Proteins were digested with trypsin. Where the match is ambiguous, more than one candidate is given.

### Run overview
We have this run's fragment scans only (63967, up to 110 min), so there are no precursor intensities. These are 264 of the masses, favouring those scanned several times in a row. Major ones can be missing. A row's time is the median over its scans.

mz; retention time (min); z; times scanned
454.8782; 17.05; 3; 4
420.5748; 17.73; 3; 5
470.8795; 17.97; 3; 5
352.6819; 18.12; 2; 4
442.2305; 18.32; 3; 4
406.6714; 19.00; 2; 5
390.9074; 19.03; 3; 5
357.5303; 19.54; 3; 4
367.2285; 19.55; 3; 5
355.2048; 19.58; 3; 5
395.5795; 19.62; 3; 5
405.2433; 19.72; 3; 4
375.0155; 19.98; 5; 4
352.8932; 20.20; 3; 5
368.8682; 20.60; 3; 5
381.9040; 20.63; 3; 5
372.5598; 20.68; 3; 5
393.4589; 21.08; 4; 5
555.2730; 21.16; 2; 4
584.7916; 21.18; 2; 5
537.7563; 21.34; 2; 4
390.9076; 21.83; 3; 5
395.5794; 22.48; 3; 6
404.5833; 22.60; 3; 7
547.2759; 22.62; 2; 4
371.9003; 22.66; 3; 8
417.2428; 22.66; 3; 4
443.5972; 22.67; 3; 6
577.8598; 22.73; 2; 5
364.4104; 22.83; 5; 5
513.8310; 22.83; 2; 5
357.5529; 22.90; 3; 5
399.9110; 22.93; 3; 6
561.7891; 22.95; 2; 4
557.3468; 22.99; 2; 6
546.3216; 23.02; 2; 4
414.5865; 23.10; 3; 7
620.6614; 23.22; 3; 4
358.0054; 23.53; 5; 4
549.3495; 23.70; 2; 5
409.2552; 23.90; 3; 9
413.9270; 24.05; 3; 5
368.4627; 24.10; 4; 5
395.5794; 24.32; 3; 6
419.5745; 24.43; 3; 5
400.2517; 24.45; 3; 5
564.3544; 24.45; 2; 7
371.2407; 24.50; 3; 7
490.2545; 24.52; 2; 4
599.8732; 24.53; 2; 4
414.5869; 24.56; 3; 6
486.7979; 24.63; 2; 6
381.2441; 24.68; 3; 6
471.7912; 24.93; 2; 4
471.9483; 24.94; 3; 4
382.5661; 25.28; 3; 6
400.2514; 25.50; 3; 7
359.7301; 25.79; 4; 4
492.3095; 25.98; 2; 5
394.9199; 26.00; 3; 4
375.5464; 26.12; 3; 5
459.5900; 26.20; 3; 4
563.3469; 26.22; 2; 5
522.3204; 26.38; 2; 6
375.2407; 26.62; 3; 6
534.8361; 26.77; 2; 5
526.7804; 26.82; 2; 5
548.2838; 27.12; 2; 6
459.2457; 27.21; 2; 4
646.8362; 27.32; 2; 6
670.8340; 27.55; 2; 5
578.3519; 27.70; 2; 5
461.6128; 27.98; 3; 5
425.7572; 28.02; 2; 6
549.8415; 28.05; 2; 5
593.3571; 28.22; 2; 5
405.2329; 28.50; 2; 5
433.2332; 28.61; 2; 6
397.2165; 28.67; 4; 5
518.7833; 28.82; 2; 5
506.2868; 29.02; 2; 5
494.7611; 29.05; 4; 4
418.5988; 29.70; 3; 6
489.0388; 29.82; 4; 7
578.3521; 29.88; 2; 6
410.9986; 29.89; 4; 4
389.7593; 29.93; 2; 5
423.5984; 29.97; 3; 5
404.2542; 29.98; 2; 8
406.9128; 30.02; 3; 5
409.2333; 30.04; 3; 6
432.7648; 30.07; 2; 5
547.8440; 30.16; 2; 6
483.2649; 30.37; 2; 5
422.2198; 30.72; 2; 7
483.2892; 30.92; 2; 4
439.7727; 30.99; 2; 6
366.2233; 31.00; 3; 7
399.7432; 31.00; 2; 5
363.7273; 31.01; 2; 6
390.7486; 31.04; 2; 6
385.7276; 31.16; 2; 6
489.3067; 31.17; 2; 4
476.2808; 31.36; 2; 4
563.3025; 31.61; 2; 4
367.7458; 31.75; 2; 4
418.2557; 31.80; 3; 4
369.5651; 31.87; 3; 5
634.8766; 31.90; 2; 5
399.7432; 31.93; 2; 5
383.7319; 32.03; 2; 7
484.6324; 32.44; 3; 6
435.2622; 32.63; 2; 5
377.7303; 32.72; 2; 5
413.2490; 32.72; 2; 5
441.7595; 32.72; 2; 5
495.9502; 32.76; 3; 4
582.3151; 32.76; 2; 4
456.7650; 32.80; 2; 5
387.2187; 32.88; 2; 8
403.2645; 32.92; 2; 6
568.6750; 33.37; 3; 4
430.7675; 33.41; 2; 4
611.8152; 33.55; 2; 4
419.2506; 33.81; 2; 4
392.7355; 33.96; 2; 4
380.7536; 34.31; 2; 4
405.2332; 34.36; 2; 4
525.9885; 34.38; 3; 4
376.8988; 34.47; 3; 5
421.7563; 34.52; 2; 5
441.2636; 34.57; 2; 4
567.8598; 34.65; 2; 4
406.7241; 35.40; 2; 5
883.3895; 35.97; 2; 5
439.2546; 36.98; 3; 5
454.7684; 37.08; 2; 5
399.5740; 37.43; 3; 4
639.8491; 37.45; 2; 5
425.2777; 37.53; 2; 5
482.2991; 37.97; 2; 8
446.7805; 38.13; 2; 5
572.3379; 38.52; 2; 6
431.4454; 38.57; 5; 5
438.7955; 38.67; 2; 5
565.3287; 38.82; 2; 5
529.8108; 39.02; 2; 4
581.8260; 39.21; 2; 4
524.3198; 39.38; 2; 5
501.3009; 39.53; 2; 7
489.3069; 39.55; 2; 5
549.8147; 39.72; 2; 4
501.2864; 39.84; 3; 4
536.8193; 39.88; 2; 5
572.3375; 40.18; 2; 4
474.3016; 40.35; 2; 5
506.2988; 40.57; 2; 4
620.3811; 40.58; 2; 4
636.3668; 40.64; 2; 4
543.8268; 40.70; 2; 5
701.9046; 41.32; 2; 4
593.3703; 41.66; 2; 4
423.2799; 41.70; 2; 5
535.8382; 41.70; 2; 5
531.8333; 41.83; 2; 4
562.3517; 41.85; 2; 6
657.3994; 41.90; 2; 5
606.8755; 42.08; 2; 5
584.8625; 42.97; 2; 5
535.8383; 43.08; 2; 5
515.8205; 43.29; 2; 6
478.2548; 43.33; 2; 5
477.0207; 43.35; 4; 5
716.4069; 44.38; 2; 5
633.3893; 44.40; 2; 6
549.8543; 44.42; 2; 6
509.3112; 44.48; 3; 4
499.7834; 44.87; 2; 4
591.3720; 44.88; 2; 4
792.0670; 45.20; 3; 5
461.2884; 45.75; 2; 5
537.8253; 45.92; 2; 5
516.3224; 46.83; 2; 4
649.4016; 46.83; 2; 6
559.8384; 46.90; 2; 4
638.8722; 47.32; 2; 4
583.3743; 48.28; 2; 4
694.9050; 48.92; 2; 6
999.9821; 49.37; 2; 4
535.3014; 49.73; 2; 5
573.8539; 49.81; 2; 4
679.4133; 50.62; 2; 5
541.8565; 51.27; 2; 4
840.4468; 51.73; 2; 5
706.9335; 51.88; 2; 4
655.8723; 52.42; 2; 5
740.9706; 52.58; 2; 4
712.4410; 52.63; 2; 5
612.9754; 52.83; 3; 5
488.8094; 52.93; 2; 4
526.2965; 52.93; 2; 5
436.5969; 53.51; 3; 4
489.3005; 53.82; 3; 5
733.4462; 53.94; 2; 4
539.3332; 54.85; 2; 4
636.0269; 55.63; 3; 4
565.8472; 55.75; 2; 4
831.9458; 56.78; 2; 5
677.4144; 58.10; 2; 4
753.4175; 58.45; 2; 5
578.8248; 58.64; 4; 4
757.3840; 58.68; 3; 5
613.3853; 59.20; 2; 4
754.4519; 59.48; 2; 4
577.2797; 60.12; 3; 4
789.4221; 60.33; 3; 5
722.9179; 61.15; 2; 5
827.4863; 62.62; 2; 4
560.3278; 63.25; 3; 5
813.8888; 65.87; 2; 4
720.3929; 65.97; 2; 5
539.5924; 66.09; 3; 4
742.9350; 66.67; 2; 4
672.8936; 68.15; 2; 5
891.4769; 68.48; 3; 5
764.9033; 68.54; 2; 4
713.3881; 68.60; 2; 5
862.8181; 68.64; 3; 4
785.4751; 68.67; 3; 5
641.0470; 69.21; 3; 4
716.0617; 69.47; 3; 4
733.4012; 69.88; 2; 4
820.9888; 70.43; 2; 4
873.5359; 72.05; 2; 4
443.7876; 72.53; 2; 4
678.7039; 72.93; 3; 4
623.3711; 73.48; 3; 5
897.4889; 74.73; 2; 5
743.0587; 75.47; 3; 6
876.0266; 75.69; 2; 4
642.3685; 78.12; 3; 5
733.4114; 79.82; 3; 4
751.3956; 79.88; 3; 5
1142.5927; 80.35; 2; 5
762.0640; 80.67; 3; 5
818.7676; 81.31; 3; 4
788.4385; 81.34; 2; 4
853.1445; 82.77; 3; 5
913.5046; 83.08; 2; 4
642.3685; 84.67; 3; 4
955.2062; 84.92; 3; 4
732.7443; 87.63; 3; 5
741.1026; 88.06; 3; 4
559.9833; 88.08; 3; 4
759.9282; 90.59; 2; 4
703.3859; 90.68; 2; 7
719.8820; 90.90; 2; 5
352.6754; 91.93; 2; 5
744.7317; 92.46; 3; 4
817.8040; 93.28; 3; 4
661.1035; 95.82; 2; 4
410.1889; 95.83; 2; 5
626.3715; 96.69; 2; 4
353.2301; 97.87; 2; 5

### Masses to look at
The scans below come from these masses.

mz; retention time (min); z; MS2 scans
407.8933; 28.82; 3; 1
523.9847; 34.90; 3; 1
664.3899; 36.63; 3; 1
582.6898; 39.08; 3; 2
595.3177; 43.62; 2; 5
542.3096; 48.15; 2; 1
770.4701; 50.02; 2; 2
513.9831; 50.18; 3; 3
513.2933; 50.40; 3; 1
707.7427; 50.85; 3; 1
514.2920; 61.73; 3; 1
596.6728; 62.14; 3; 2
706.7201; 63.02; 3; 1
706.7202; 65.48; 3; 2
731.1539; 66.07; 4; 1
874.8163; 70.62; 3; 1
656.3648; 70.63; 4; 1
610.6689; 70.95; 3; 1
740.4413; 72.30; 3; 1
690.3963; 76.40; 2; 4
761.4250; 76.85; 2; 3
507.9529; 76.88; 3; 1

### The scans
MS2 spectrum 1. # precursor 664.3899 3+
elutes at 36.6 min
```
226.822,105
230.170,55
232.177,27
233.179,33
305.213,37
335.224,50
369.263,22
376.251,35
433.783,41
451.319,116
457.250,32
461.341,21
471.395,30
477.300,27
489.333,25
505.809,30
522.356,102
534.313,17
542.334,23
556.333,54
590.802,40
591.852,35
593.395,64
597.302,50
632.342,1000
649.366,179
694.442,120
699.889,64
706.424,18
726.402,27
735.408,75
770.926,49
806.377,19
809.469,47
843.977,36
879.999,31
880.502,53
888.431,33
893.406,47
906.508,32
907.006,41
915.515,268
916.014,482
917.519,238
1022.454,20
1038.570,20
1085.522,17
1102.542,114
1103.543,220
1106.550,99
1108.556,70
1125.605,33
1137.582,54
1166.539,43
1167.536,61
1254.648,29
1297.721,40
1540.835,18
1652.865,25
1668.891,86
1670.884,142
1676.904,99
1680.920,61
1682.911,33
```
Proposed peptide: [TMTpro]-K[TMTpro]ESGTADTAAK[TMTpro], 0.99
Ions assigned:
ion	m/z
whole tag	305.213
b1^2	369.263
b2^2	433.783
y1	451.319
b3^2	477.300
b4^2	505.809
y2	522.356
b5^2	556.333
b6^2	591.852
y3	593.395
b7^2	649.366
y4	694.442
b8^2	699.889
b9-18^2	726.402
b9^2	735.408
b10^2	770.926
y5	809.469
y6	880.502
y8	1038.570
y9	1125.605
y10	1254.648
b7	1297.721
b10	1540.835

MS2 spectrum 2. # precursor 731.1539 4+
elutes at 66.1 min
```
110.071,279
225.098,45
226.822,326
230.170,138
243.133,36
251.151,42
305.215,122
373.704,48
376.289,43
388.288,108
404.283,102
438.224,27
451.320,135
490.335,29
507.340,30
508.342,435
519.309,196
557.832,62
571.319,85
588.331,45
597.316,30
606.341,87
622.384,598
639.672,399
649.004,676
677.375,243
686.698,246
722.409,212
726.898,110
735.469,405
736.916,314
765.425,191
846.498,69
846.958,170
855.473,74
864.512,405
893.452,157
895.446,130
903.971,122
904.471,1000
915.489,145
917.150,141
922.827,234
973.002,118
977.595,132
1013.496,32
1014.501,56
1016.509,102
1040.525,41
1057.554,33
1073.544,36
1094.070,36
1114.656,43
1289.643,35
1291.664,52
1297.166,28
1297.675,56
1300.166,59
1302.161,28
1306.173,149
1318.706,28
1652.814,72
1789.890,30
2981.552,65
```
Proposed peptide: [TMTpro]-VDSASEFK[TMTpro]GYDHLELNGK[TMTpro], 0.99
Ions assigned:
ion	m/z
immonium H	110.071
LE internal	243.133
HL internal	251.151
whole tag	305.215
a1	376.289
b1	404.283
y1	451.320
y2	508.342
b2	519.309
y7^2	557.832
b3-18	588.331
b3	606.341
y3	622.384
b12^3	649.004
b4	677.375
b13^3	686.698
p-17^4	726.898
y4	735.469
b8^2	736.916
b9^2	765.425
y5-18	846.498
b10^2	846.958
y5	864.512
b6	893.452
b11^2	904.471
b12^2	973.002
y6	977.595
b7	1040.525
b14^2	1094.070
y7	1114.656

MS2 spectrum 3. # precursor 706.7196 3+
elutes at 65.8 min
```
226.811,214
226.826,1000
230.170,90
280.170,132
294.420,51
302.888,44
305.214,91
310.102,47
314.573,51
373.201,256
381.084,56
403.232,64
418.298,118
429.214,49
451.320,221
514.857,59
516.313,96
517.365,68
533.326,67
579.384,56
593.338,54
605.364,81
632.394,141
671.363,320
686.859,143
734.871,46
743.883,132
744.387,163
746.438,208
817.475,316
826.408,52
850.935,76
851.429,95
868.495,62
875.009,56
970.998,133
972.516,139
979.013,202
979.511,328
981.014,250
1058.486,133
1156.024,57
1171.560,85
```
Proposed peptide: [TMTpro]-LVN[Deamidated]NAILGGTDADRVER, 0.98
Ions assigned:
ion	m/z
y4^2	280.170
whole tag	305.214
y6^2	373.201
y3	403.232
b1	418.298
b2	517.365
b3	632.394
y13^2	686.859
y14-18^2	734.871
y14^2	743.883
y14^2+i	744.387
b4	746.438
b5	817.475
y16^2	850.935
b16^2	972.516
y10-17	1058.486
y11-17	1171.560

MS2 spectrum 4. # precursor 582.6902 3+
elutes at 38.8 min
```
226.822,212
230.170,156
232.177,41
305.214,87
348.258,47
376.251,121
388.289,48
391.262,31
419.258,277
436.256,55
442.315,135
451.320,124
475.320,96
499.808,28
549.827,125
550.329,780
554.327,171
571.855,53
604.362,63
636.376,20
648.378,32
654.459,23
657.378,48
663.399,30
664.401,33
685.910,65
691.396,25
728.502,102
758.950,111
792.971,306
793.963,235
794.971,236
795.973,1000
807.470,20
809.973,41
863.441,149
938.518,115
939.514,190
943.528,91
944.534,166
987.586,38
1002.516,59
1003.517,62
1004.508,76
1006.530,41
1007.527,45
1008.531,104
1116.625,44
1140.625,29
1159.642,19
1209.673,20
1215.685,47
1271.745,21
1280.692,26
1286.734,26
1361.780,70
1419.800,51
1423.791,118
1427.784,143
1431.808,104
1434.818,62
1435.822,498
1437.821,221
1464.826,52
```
Proposed peptide: [TMTpro]-AVESGDK[TMTpro]K[TMTpro], 0.85
Ions assigned:
ion	m/z
whole tag	305.214
a1	348.258
b1	376.251
y2^2	442.315
y1	451.320
b2	475.320
y5^2	571.855
b3	604.362
y6^2	636.376
b7^2	648.378
a4	663.399
y7^2	685.910
b4	691.396
b6	863.441
y6	1271.745

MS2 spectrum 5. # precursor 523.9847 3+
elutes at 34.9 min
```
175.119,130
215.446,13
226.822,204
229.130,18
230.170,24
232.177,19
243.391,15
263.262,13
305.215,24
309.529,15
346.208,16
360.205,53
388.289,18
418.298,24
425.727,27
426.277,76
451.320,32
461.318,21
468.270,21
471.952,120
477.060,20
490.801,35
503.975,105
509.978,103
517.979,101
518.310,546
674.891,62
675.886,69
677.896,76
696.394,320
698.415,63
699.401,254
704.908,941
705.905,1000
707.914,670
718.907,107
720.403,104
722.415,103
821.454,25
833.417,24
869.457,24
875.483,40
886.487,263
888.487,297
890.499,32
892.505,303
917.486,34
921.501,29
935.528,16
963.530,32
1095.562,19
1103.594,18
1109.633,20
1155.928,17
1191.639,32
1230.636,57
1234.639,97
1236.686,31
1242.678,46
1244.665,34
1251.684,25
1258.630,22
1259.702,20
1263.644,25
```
Proposed peptide: [TMTpro]-REEMIK[TMTpro]R, 0.99
Ions assigned:
ion	m/z
y1	175.119
whole tag	305.215
b3^2	360.205
b4^2	425.727
y4^2	426.277
b1	461.318
y5^2	490.801
p-18^3	517.979
p-17^3	518.310
b6^2	698.415
b4-17	833.417
b5	963.530
y6	1109.633

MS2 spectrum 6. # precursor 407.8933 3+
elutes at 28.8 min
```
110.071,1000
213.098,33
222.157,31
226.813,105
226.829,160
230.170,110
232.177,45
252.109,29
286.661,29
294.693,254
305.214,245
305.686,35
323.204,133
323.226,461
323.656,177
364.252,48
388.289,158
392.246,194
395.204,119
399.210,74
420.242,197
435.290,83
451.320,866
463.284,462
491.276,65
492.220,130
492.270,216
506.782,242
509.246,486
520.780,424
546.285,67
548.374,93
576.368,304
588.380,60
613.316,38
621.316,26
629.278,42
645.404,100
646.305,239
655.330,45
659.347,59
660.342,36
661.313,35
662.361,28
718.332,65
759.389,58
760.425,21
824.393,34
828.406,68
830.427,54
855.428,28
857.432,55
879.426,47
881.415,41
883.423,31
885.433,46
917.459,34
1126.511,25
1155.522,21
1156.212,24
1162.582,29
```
Proposed peptide: [TMTpro]-SALHNGYR, 0.99
Ions assigned:
ion	m/z
immonium H	110.071
HN internal	252.109
whole tag	305.214
y5^2	323.656
a1	364.252
b1	392.246
y3	395.204
a2	435.290
b2	463.284
y4-17	492.220
y4	509.246
a3	548.374
b3	576.368
y5-17	629.278
y5	646.305
y6	759.389
y7	830.427

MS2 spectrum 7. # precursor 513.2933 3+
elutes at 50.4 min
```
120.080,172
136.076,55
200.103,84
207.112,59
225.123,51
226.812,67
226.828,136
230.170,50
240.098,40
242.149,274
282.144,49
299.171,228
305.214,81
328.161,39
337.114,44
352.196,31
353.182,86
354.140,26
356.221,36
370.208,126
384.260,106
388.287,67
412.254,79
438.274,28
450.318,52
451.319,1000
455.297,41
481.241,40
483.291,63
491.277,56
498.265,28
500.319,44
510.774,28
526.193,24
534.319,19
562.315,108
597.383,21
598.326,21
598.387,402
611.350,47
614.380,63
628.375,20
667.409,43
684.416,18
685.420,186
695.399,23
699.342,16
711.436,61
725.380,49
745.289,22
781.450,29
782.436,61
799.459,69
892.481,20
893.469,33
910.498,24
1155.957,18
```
Proposed peptide: LQGIAQQNSFK[TMTpro], 0.99
Ions assigned:
ion	m/z
immonium F	120.080
AQ internal	200.103
b2-17	225.123
b2	242.149
b3-17	282.144
b3	299.171
whole tag	305.214
AQQ internal	328.161
QGIA internal	370.208
a4	384.260
b4	412.254
y1	451.319
a5	455.297
b5	483.291
y2	598.387
b6	611.350
y3-18	667.409
y3	685.420
y4-18	781.450
y4-17	782.436
y4	799.459
y5-17	910.498

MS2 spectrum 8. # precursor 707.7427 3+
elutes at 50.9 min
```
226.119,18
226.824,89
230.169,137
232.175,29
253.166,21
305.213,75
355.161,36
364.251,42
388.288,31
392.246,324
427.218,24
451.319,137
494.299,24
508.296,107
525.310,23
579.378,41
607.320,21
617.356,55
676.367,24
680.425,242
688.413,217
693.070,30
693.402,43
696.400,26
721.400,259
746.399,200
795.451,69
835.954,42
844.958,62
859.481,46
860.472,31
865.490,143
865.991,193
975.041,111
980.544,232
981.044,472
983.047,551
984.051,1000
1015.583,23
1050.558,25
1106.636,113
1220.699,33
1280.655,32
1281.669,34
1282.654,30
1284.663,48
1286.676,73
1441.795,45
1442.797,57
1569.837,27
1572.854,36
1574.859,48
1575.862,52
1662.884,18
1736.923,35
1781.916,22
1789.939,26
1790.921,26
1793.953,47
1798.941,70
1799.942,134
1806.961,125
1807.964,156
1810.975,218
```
Proposed peptide: [TMTpro]-SPQEIRPTIDTQK[TMTpro], 0.99
Ions assigned:
ion	m/z
whole tag	305.213
PQE internal	355.161
a1	364.251
b1	392.246
PTID internal	427.218
y1	451.319
b6^2	508.296
y2	579.378
b3	617.356
y3	680.425
y9^2	688.413
b10^2	721.400
b4	746.399
y4	795.451
b12^2	835.954
b5	859.481
y12^2	865.490
y12^2+i	865.991
b6	1015.583
y7	1106.636
b10	1441.795
b10+i	1442.797

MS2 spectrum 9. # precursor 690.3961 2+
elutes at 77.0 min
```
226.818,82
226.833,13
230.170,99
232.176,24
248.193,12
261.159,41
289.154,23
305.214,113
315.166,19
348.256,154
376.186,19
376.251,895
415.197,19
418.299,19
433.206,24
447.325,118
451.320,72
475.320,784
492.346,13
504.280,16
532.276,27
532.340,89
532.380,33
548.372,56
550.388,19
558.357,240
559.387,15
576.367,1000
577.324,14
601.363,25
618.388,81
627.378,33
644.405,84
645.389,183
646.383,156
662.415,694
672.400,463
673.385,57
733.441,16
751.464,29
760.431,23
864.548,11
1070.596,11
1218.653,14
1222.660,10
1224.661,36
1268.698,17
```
Proposed peptide: no confident match

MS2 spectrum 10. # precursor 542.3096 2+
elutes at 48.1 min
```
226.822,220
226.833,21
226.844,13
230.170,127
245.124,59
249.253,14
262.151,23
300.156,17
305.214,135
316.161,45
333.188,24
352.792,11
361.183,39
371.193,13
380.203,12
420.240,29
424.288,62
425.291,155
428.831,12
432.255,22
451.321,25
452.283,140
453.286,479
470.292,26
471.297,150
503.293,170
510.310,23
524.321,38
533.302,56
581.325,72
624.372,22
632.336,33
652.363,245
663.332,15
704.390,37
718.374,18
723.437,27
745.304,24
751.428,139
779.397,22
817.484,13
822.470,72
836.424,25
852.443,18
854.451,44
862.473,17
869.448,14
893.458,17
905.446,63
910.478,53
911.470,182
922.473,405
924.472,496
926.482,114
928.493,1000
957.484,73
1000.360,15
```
Proposed peptide: [TMTpro]-FEAVASR, 0.98
Ions assigned:
ion	m/z
y2-17	245.124
y2	262.151
EAV internal	300.156
whole tag	305.214
y3-17	316.161
y3	333.188
EAVA internal	371.193
a1	424.288
y4	432.255
b1	452.283
y5	503.293
p-18^2	533.302
b2	581.325
a3	624.372
y6	632.336
b3	652.363
a4	723.437
b4	751.428
b5	822.470

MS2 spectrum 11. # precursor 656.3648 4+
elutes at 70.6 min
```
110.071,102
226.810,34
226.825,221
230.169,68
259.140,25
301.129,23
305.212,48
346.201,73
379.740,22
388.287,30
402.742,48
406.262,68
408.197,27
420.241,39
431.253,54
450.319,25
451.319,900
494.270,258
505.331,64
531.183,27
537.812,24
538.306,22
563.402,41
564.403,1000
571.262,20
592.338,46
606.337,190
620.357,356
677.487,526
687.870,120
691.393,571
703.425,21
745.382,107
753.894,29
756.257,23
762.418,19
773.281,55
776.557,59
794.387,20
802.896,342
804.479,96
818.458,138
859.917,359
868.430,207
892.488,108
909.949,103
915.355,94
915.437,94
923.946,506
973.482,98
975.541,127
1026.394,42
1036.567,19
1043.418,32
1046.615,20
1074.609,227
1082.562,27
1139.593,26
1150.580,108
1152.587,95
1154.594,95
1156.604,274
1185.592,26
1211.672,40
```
Proposed peptide: [TMTpro]-TVDALGNVHYDDNQVILK[TMTpro], 0.99
Ions assigned:
ion	m/z
immonium H	110.071
HY internal	301.129
whole tag	305.212
b1	406.262
GNVH internal	408.197
y1	451.319
b2	505.331
HYDD internal	531.183
y2	564.403
b9^2	606.337
b3	620.357
y3	677.487
b10^2	687.870
b4	691.393
b11^2	745.382
y4	776.557
b12-17^2	794.387
b12^2	802.896
b5	804.479
b13^2	859.917
b14-17^2	915.437
b14^2	923.946
b15^2	973.482
b7	975.541
a8	1046.615
b8	1074.609
b9	1211.672
Apparently also in the isolation window: [TMTpro]-DAIVDAFTR (2+), giving y4 494.270, b5 818.458, y8 892.488, b7 1036.567

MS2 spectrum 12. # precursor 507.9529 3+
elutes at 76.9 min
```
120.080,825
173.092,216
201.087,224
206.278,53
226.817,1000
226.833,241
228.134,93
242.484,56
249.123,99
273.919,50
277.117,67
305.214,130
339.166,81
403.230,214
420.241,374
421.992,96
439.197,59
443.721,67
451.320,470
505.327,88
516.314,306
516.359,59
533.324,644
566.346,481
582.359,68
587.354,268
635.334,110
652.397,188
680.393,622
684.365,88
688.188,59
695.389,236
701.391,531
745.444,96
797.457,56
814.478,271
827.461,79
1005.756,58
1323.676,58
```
Proposed peptide: [TMTpro]-DLFFEDK[TMTpro], 0.99
Ions assigned:
ion	m/z
immonium F	120.080
FE-28 internal	249.123
FE internal	277.117
whole tag	305.214
b1	420.241
y1	451.320
a2	505.327
b2	533.324
y2	566.346
a3	652.397
b3	680.393
y3	695.389
b4	827.461

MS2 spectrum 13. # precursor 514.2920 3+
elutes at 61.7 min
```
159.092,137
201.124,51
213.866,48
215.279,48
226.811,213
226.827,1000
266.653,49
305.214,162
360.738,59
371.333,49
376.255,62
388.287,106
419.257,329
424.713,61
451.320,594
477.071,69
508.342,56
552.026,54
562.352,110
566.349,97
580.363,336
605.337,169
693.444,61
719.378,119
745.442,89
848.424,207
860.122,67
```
Proposed peptide: [TMTpro]-NWNELEK[TMTpro], 0.99
Ions assigned:
ion	m/z
immonium W	159.092
whole tag	305.214
b1	419.257
y1	451.320
y2-18	562.352
y2	580.363
b2	605.337
y3	693.444
b3	719.378
b4	848.424

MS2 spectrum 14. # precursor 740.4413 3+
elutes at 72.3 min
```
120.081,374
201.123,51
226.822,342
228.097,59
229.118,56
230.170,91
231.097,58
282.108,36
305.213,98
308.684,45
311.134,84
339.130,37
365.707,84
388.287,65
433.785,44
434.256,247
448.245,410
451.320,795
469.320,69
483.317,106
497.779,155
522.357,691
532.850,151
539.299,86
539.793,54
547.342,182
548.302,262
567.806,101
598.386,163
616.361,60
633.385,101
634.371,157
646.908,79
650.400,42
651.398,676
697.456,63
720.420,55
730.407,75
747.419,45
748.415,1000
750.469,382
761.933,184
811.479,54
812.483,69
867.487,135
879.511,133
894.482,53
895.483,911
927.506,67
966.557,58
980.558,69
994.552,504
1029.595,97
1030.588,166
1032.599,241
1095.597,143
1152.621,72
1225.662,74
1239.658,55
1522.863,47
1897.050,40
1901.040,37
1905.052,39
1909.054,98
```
Proposed peptide: [TMTpro]-EK[TMTpro]VVLDDDVFK[TMTpro], 0.99
Ions assigned:
ion	m/z
immonium F	120.081
whole tag	305.213
b2^2	433.785
b1	434.256
y1	451.320
b3^2	483.317
b4^2	532.850
y2	598.386
b6^2	646.908
y3	697.456
b8^2	761.933
y4	812.483
y5	927.506
b8	1522.863
Apparently also in the isolation window: [TMTpro]-ELSNFVTGSTEVEAK[TMTpro] (3+), giving y2 522.357, b2 547.342, b3 634.371, y3 651.398, b4 748.415, y4 750.469, y5 879.511, b5 895.483, y6 980.558, b6 994.552, b7 1095.597, b8 1152.621, y9 1225.662, b9 1239.658

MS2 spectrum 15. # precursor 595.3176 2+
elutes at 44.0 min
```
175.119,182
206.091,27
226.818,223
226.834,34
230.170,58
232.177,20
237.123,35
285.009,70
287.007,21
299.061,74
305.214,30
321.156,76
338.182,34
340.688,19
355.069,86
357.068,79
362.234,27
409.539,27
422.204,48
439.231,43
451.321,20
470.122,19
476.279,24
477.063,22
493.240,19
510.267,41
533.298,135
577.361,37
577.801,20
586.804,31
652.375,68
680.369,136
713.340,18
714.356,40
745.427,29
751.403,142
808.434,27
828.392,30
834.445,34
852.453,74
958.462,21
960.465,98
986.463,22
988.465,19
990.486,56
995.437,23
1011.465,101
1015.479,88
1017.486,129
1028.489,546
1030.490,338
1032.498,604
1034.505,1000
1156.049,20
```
Proposed peptide: [TMTpro]-GNGFATYR, 0.99
Ions assigned:
ion	m/z
y1	175.119
whole tag	305.214
y2-17	321.156
y2	338.182
b1	362.234
y3-17	422.204
y3	439.231
b2	476.279
y4-17	493.240
y4	510.267
b3	533.298
p-17^2	586.804
a4	652.375
b4	680.369
y6	714.356
b5	751.403
y7	828.392
b6-18	834.445
b6	852.453

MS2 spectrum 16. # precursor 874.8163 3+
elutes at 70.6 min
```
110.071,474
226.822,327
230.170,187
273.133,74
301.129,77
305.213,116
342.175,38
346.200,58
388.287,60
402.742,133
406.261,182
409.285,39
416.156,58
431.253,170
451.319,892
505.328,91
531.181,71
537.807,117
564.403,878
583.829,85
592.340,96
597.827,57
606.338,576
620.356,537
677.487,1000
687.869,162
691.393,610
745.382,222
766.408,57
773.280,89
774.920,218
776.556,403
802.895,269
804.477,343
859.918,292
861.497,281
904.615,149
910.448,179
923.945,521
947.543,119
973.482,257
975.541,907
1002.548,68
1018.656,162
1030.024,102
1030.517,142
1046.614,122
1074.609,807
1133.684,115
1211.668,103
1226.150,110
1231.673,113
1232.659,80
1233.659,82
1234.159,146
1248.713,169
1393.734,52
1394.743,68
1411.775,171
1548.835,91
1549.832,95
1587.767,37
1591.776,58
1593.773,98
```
The same neutral mass as scan 11, at another charge and at about the same time. The peaks in common include that scan's b12^2, b13^2, b14^2, b15^2, y1, y2, y3 and y4.
Proposed peptide: [TMTpro]-TVDALGNVHYDDNQVILK[TMTpro], 0.99
Ions assigned:
ion	m/z
immonium H	110.071
HY-28 internal	273.133
HY internal	301.129
whole tag	305.213
NQV internal	342.175
b1	406.261
HYD internal	416.156
y1	451.319
b2	505.328
HYDD internal	531.181
y2	564.403
b9-17^2	597.827
b9^2	606.338
b3	620.356
y3	677.487
b10^2	687.869
b4	691.393
b11^2	745.382
y10-17^2	766.408
y10^2	774.920
y4	776.556
b12^2	802.895
b5	804.477
b13^2	859.918
b6	861.497
y5	904.615
b14^2	923.945
a7	947.543
b15^2	973.482
b7	975.541
y6	1018.656
b16^2	1030.024
a8	1046.614
b8	1074.609
y7	1133.684
b9	1211.668
y8-17	1231.673
y8	1248.713
y9-17	1394.743
y9	1411.775
y10	1548.835
y10+i	1549.832
b12-17	1587.767

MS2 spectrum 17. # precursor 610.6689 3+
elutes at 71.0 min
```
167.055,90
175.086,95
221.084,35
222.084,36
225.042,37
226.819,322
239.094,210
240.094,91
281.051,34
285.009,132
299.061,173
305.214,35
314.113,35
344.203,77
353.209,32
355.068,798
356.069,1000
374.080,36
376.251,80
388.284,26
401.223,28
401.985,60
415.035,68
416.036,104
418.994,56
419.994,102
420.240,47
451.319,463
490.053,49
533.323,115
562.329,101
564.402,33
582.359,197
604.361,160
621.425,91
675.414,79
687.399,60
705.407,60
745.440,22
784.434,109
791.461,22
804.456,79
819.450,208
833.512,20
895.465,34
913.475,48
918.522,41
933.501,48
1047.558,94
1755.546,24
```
Proposed peptide: [TMTpro]-AWLEEEM[Oxidation]GIK[TMTpro], 0.99
Ions assigned:
ion	m/z
whole tag	305.214
b1	376.251
y1	451.319
b2	562.329
y2	564.402
y3	621.425
b3	675.414
b4	804.456
b5	933.501

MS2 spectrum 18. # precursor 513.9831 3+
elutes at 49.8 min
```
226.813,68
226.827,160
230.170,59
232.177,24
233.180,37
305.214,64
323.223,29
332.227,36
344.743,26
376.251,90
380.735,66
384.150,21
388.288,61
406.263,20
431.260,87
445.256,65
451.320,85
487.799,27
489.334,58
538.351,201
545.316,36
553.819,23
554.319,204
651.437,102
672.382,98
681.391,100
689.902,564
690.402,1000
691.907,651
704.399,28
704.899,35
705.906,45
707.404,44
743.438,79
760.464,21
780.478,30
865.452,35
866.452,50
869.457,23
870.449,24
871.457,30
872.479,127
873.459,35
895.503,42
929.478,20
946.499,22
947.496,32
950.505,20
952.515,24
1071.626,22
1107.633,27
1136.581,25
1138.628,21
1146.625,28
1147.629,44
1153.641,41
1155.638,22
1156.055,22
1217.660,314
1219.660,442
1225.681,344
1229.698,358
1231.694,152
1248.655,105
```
Proposed peptide: [TMTpro]-AIRDELSK[TMTpro], 0.99
Ions assigned:
ion	m/z
whole tag	305.214
b3^2	323.223
b1	376.251
b4^2	380.735
b5^2	445.256
y1	451.320
b2	489.334
y2	538.351
b7^2	545.316
y3	651.437
b4-17	743.438
b4	760.464
y4	780.478
b5-17	872.479
y5	895.503

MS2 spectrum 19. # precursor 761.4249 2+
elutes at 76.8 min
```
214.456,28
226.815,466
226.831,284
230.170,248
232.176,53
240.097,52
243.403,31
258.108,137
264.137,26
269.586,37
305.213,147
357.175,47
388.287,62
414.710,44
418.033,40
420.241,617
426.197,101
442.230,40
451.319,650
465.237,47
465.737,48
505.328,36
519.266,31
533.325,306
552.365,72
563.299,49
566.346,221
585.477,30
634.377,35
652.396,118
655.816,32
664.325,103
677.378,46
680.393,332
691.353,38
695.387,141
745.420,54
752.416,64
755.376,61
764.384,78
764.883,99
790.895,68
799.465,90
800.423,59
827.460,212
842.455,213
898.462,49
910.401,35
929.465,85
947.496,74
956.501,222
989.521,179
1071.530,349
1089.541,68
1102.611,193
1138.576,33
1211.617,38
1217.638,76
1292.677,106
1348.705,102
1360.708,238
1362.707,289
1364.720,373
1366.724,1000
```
The same neutral mass as scan 12, at another charge and at about the same time. The peaks in common include that scan's b1, b2, b3, b4, y1, y2 and y3.
Proposed peptide: [TMTpro]-DLFFEDK[TMTpro], 0.99
Ions assigned:
ion	m/z
whole tag	305.213
b1	420.241
y1	451.319
a2	505.328
b2	533.325
y2	566.346
a3	652.396
y3-18	677.378
b3	680.393
y3	695.387
p-18^2	752.416
a4	799.465
b4	827.460
y4	842.455
b5	956.501
y5	989.521
b6	1071.530
y6	1102.611

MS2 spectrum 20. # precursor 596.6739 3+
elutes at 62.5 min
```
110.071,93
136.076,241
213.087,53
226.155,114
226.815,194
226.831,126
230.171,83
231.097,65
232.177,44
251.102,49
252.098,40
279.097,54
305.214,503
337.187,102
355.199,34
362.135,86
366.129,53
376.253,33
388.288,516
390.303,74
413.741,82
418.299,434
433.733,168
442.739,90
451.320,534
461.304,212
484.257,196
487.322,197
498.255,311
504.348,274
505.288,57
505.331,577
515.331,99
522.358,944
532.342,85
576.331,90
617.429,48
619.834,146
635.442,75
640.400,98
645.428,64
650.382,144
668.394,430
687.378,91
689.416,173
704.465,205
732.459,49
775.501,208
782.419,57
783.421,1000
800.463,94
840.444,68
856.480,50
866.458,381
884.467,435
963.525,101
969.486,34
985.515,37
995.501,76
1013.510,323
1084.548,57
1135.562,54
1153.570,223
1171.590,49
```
Proposed peptide: [TMTpro]-LSYDTEAS[Dehydrated]IAK[TMTpro], 0.90
Ions assigned:
ion	m/z
immonium Y	136.076
TE-18 internal	213.087
TE internal	231.097
SY internal	251.102
YD internal	279.097
whole tag	305.214
SYD internal	366.129
a1	390.303
b1	418.299
y1	451.320
b2-18	487.322
y2-18	504.348
b2	505.331
y2	522.358
y3-18	617.429
y3	635.442
a3	640.400
b3-18	650.382
b3	668.394
y4	704.465
y5	775.501
b4	783.421
a5	856.480
b5-18	866.458
b5	884.467
a6	985.515
b6-18	995.501
b6	1013.510
b7	1084.548
b8-18	1135.562
b8	1153.570

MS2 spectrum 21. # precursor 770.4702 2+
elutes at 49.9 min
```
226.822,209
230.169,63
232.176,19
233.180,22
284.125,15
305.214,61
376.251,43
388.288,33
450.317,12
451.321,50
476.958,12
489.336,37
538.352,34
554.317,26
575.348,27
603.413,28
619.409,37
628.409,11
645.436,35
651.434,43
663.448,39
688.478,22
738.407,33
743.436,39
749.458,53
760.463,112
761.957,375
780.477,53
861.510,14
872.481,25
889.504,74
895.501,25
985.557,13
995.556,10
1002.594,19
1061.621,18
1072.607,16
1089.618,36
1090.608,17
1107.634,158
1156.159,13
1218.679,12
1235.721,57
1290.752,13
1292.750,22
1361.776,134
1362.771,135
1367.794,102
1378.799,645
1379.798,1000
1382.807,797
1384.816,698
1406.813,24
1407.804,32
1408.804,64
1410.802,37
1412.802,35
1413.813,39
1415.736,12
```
Same neutral mass as scan 18, at another charge and at about the same time. The peaks in common include scan 18's b1, b2, b4, y1, y2, y3, y4 and y5.
Proposed peptide: [TMTpro]-AIRDELSK[TMTpro], 0.99
Ions assigned:
ion	m/z
whole tag	305.214
b1	376.251
y1	451.321
b2	489.336
y2	538.352
b3-17	628.409
b3	645.436
y3	651.434
b4-17	743.436
b4	760.463
p-17^2	761.957
y4	780.477
a5	861.510
b5-17	872.481
b5	889.504
y5	895.501
b6-17	985.557
b6	1002.594
a7	1061.621
b7	1089.618

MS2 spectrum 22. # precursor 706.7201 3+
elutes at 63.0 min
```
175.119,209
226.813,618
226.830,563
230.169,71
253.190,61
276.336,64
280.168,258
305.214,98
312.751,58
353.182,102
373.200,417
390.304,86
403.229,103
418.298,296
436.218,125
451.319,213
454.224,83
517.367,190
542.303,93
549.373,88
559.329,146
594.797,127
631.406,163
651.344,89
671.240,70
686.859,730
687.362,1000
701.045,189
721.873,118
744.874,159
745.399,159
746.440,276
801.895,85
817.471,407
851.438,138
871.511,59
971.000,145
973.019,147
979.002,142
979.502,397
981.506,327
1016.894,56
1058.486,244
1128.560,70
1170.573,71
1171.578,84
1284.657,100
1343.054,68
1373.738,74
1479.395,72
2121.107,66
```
Same precursor as scan 3, but 3 min earlier. A modification may sit on another residue here, which would move the fragments between the two sites. Shared peaks include that scan's b1, b2, b4, b5, y3, y4^2, y6^2 and y13^2.
Proposed peptide: [TMTpro]-LVNN[Deamidated]AILGGTDADRVER, 0.99
Ions assigned:
ion	m/z
y1	175.119
y4^2	280.168
whole tag	305.214
y6^2	373.200
a1	390.304
y3	403.229
b1	418.298
b2	517.367
y4-17	542.303
y4	559.329
y11^2	594.797
b3	631.406
y12^2	651.344
y13^2	686.859
y13^2+i	687.362
p-17^3	701.045
y6	745.399
b4	746.440
b5	817.471
y10-17	1058.486
y11-18	1170.573
y11-17	1171.578
y12-17	1284.657
b11	1373.738

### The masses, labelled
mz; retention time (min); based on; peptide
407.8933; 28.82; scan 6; [TMTpro]-SALHNGYR
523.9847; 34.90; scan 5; [TMTpro]-REEMIK[TMTpro]R
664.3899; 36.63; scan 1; [TMTpro]-K[TMTpro]ESGTADTAAK[TMTpro]
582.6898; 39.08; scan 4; [TMTpro]-AVESGDK[TMTpro]K[TMTpro]
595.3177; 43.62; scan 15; [TMTpro]-GNGFATYR
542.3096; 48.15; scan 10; [TMTpro]-FEAVASR
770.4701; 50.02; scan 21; [TMTpro]-AIRDELSK[TMTpro]
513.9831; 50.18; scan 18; [TMTpro]-AIRDELSK[TMTpro]
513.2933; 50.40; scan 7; LQGIAQQNSFK[TMTpro]
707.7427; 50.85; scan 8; [TMTpro]-SPQEIRPTIDTQK[TMTpro]
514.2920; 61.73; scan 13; [TMTpro]-NWNELEK[TMTpro]
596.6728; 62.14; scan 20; [TMTpro]-LSYDTEAS[Dehydrated]IAK[TMTpro]
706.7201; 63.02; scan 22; [TMTpro]-LVNN[Deamidated]AILGGTDADRVER
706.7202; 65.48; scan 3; [TMTpro]-LVN[Deamidated]NAILGGTDADRVER
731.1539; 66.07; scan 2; [TMTpro]-VDSASEFK[TMTpro]GYDHLELNGK[TMTpro]
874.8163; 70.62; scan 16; [TMTpro]-TVDALGNVHYDDNQVILK[TMTpro]
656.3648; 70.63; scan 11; [TMTpro]-TVDALGNVHYDDNQVILK[TMTpro]
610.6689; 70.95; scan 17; [TMTpro]-AWLEEEM[Oxidation]GIK[TMTpro]
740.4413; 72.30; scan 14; [TMTpro]-EK[TMTpro]VVLDDDVFK[TMTpro]
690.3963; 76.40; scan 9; unknown
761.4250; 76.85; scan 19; [TMTpro]-DLFFEDK[TMTpro]
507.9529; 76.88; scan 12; [TMTpro]-DLFFEDK[TMTpro]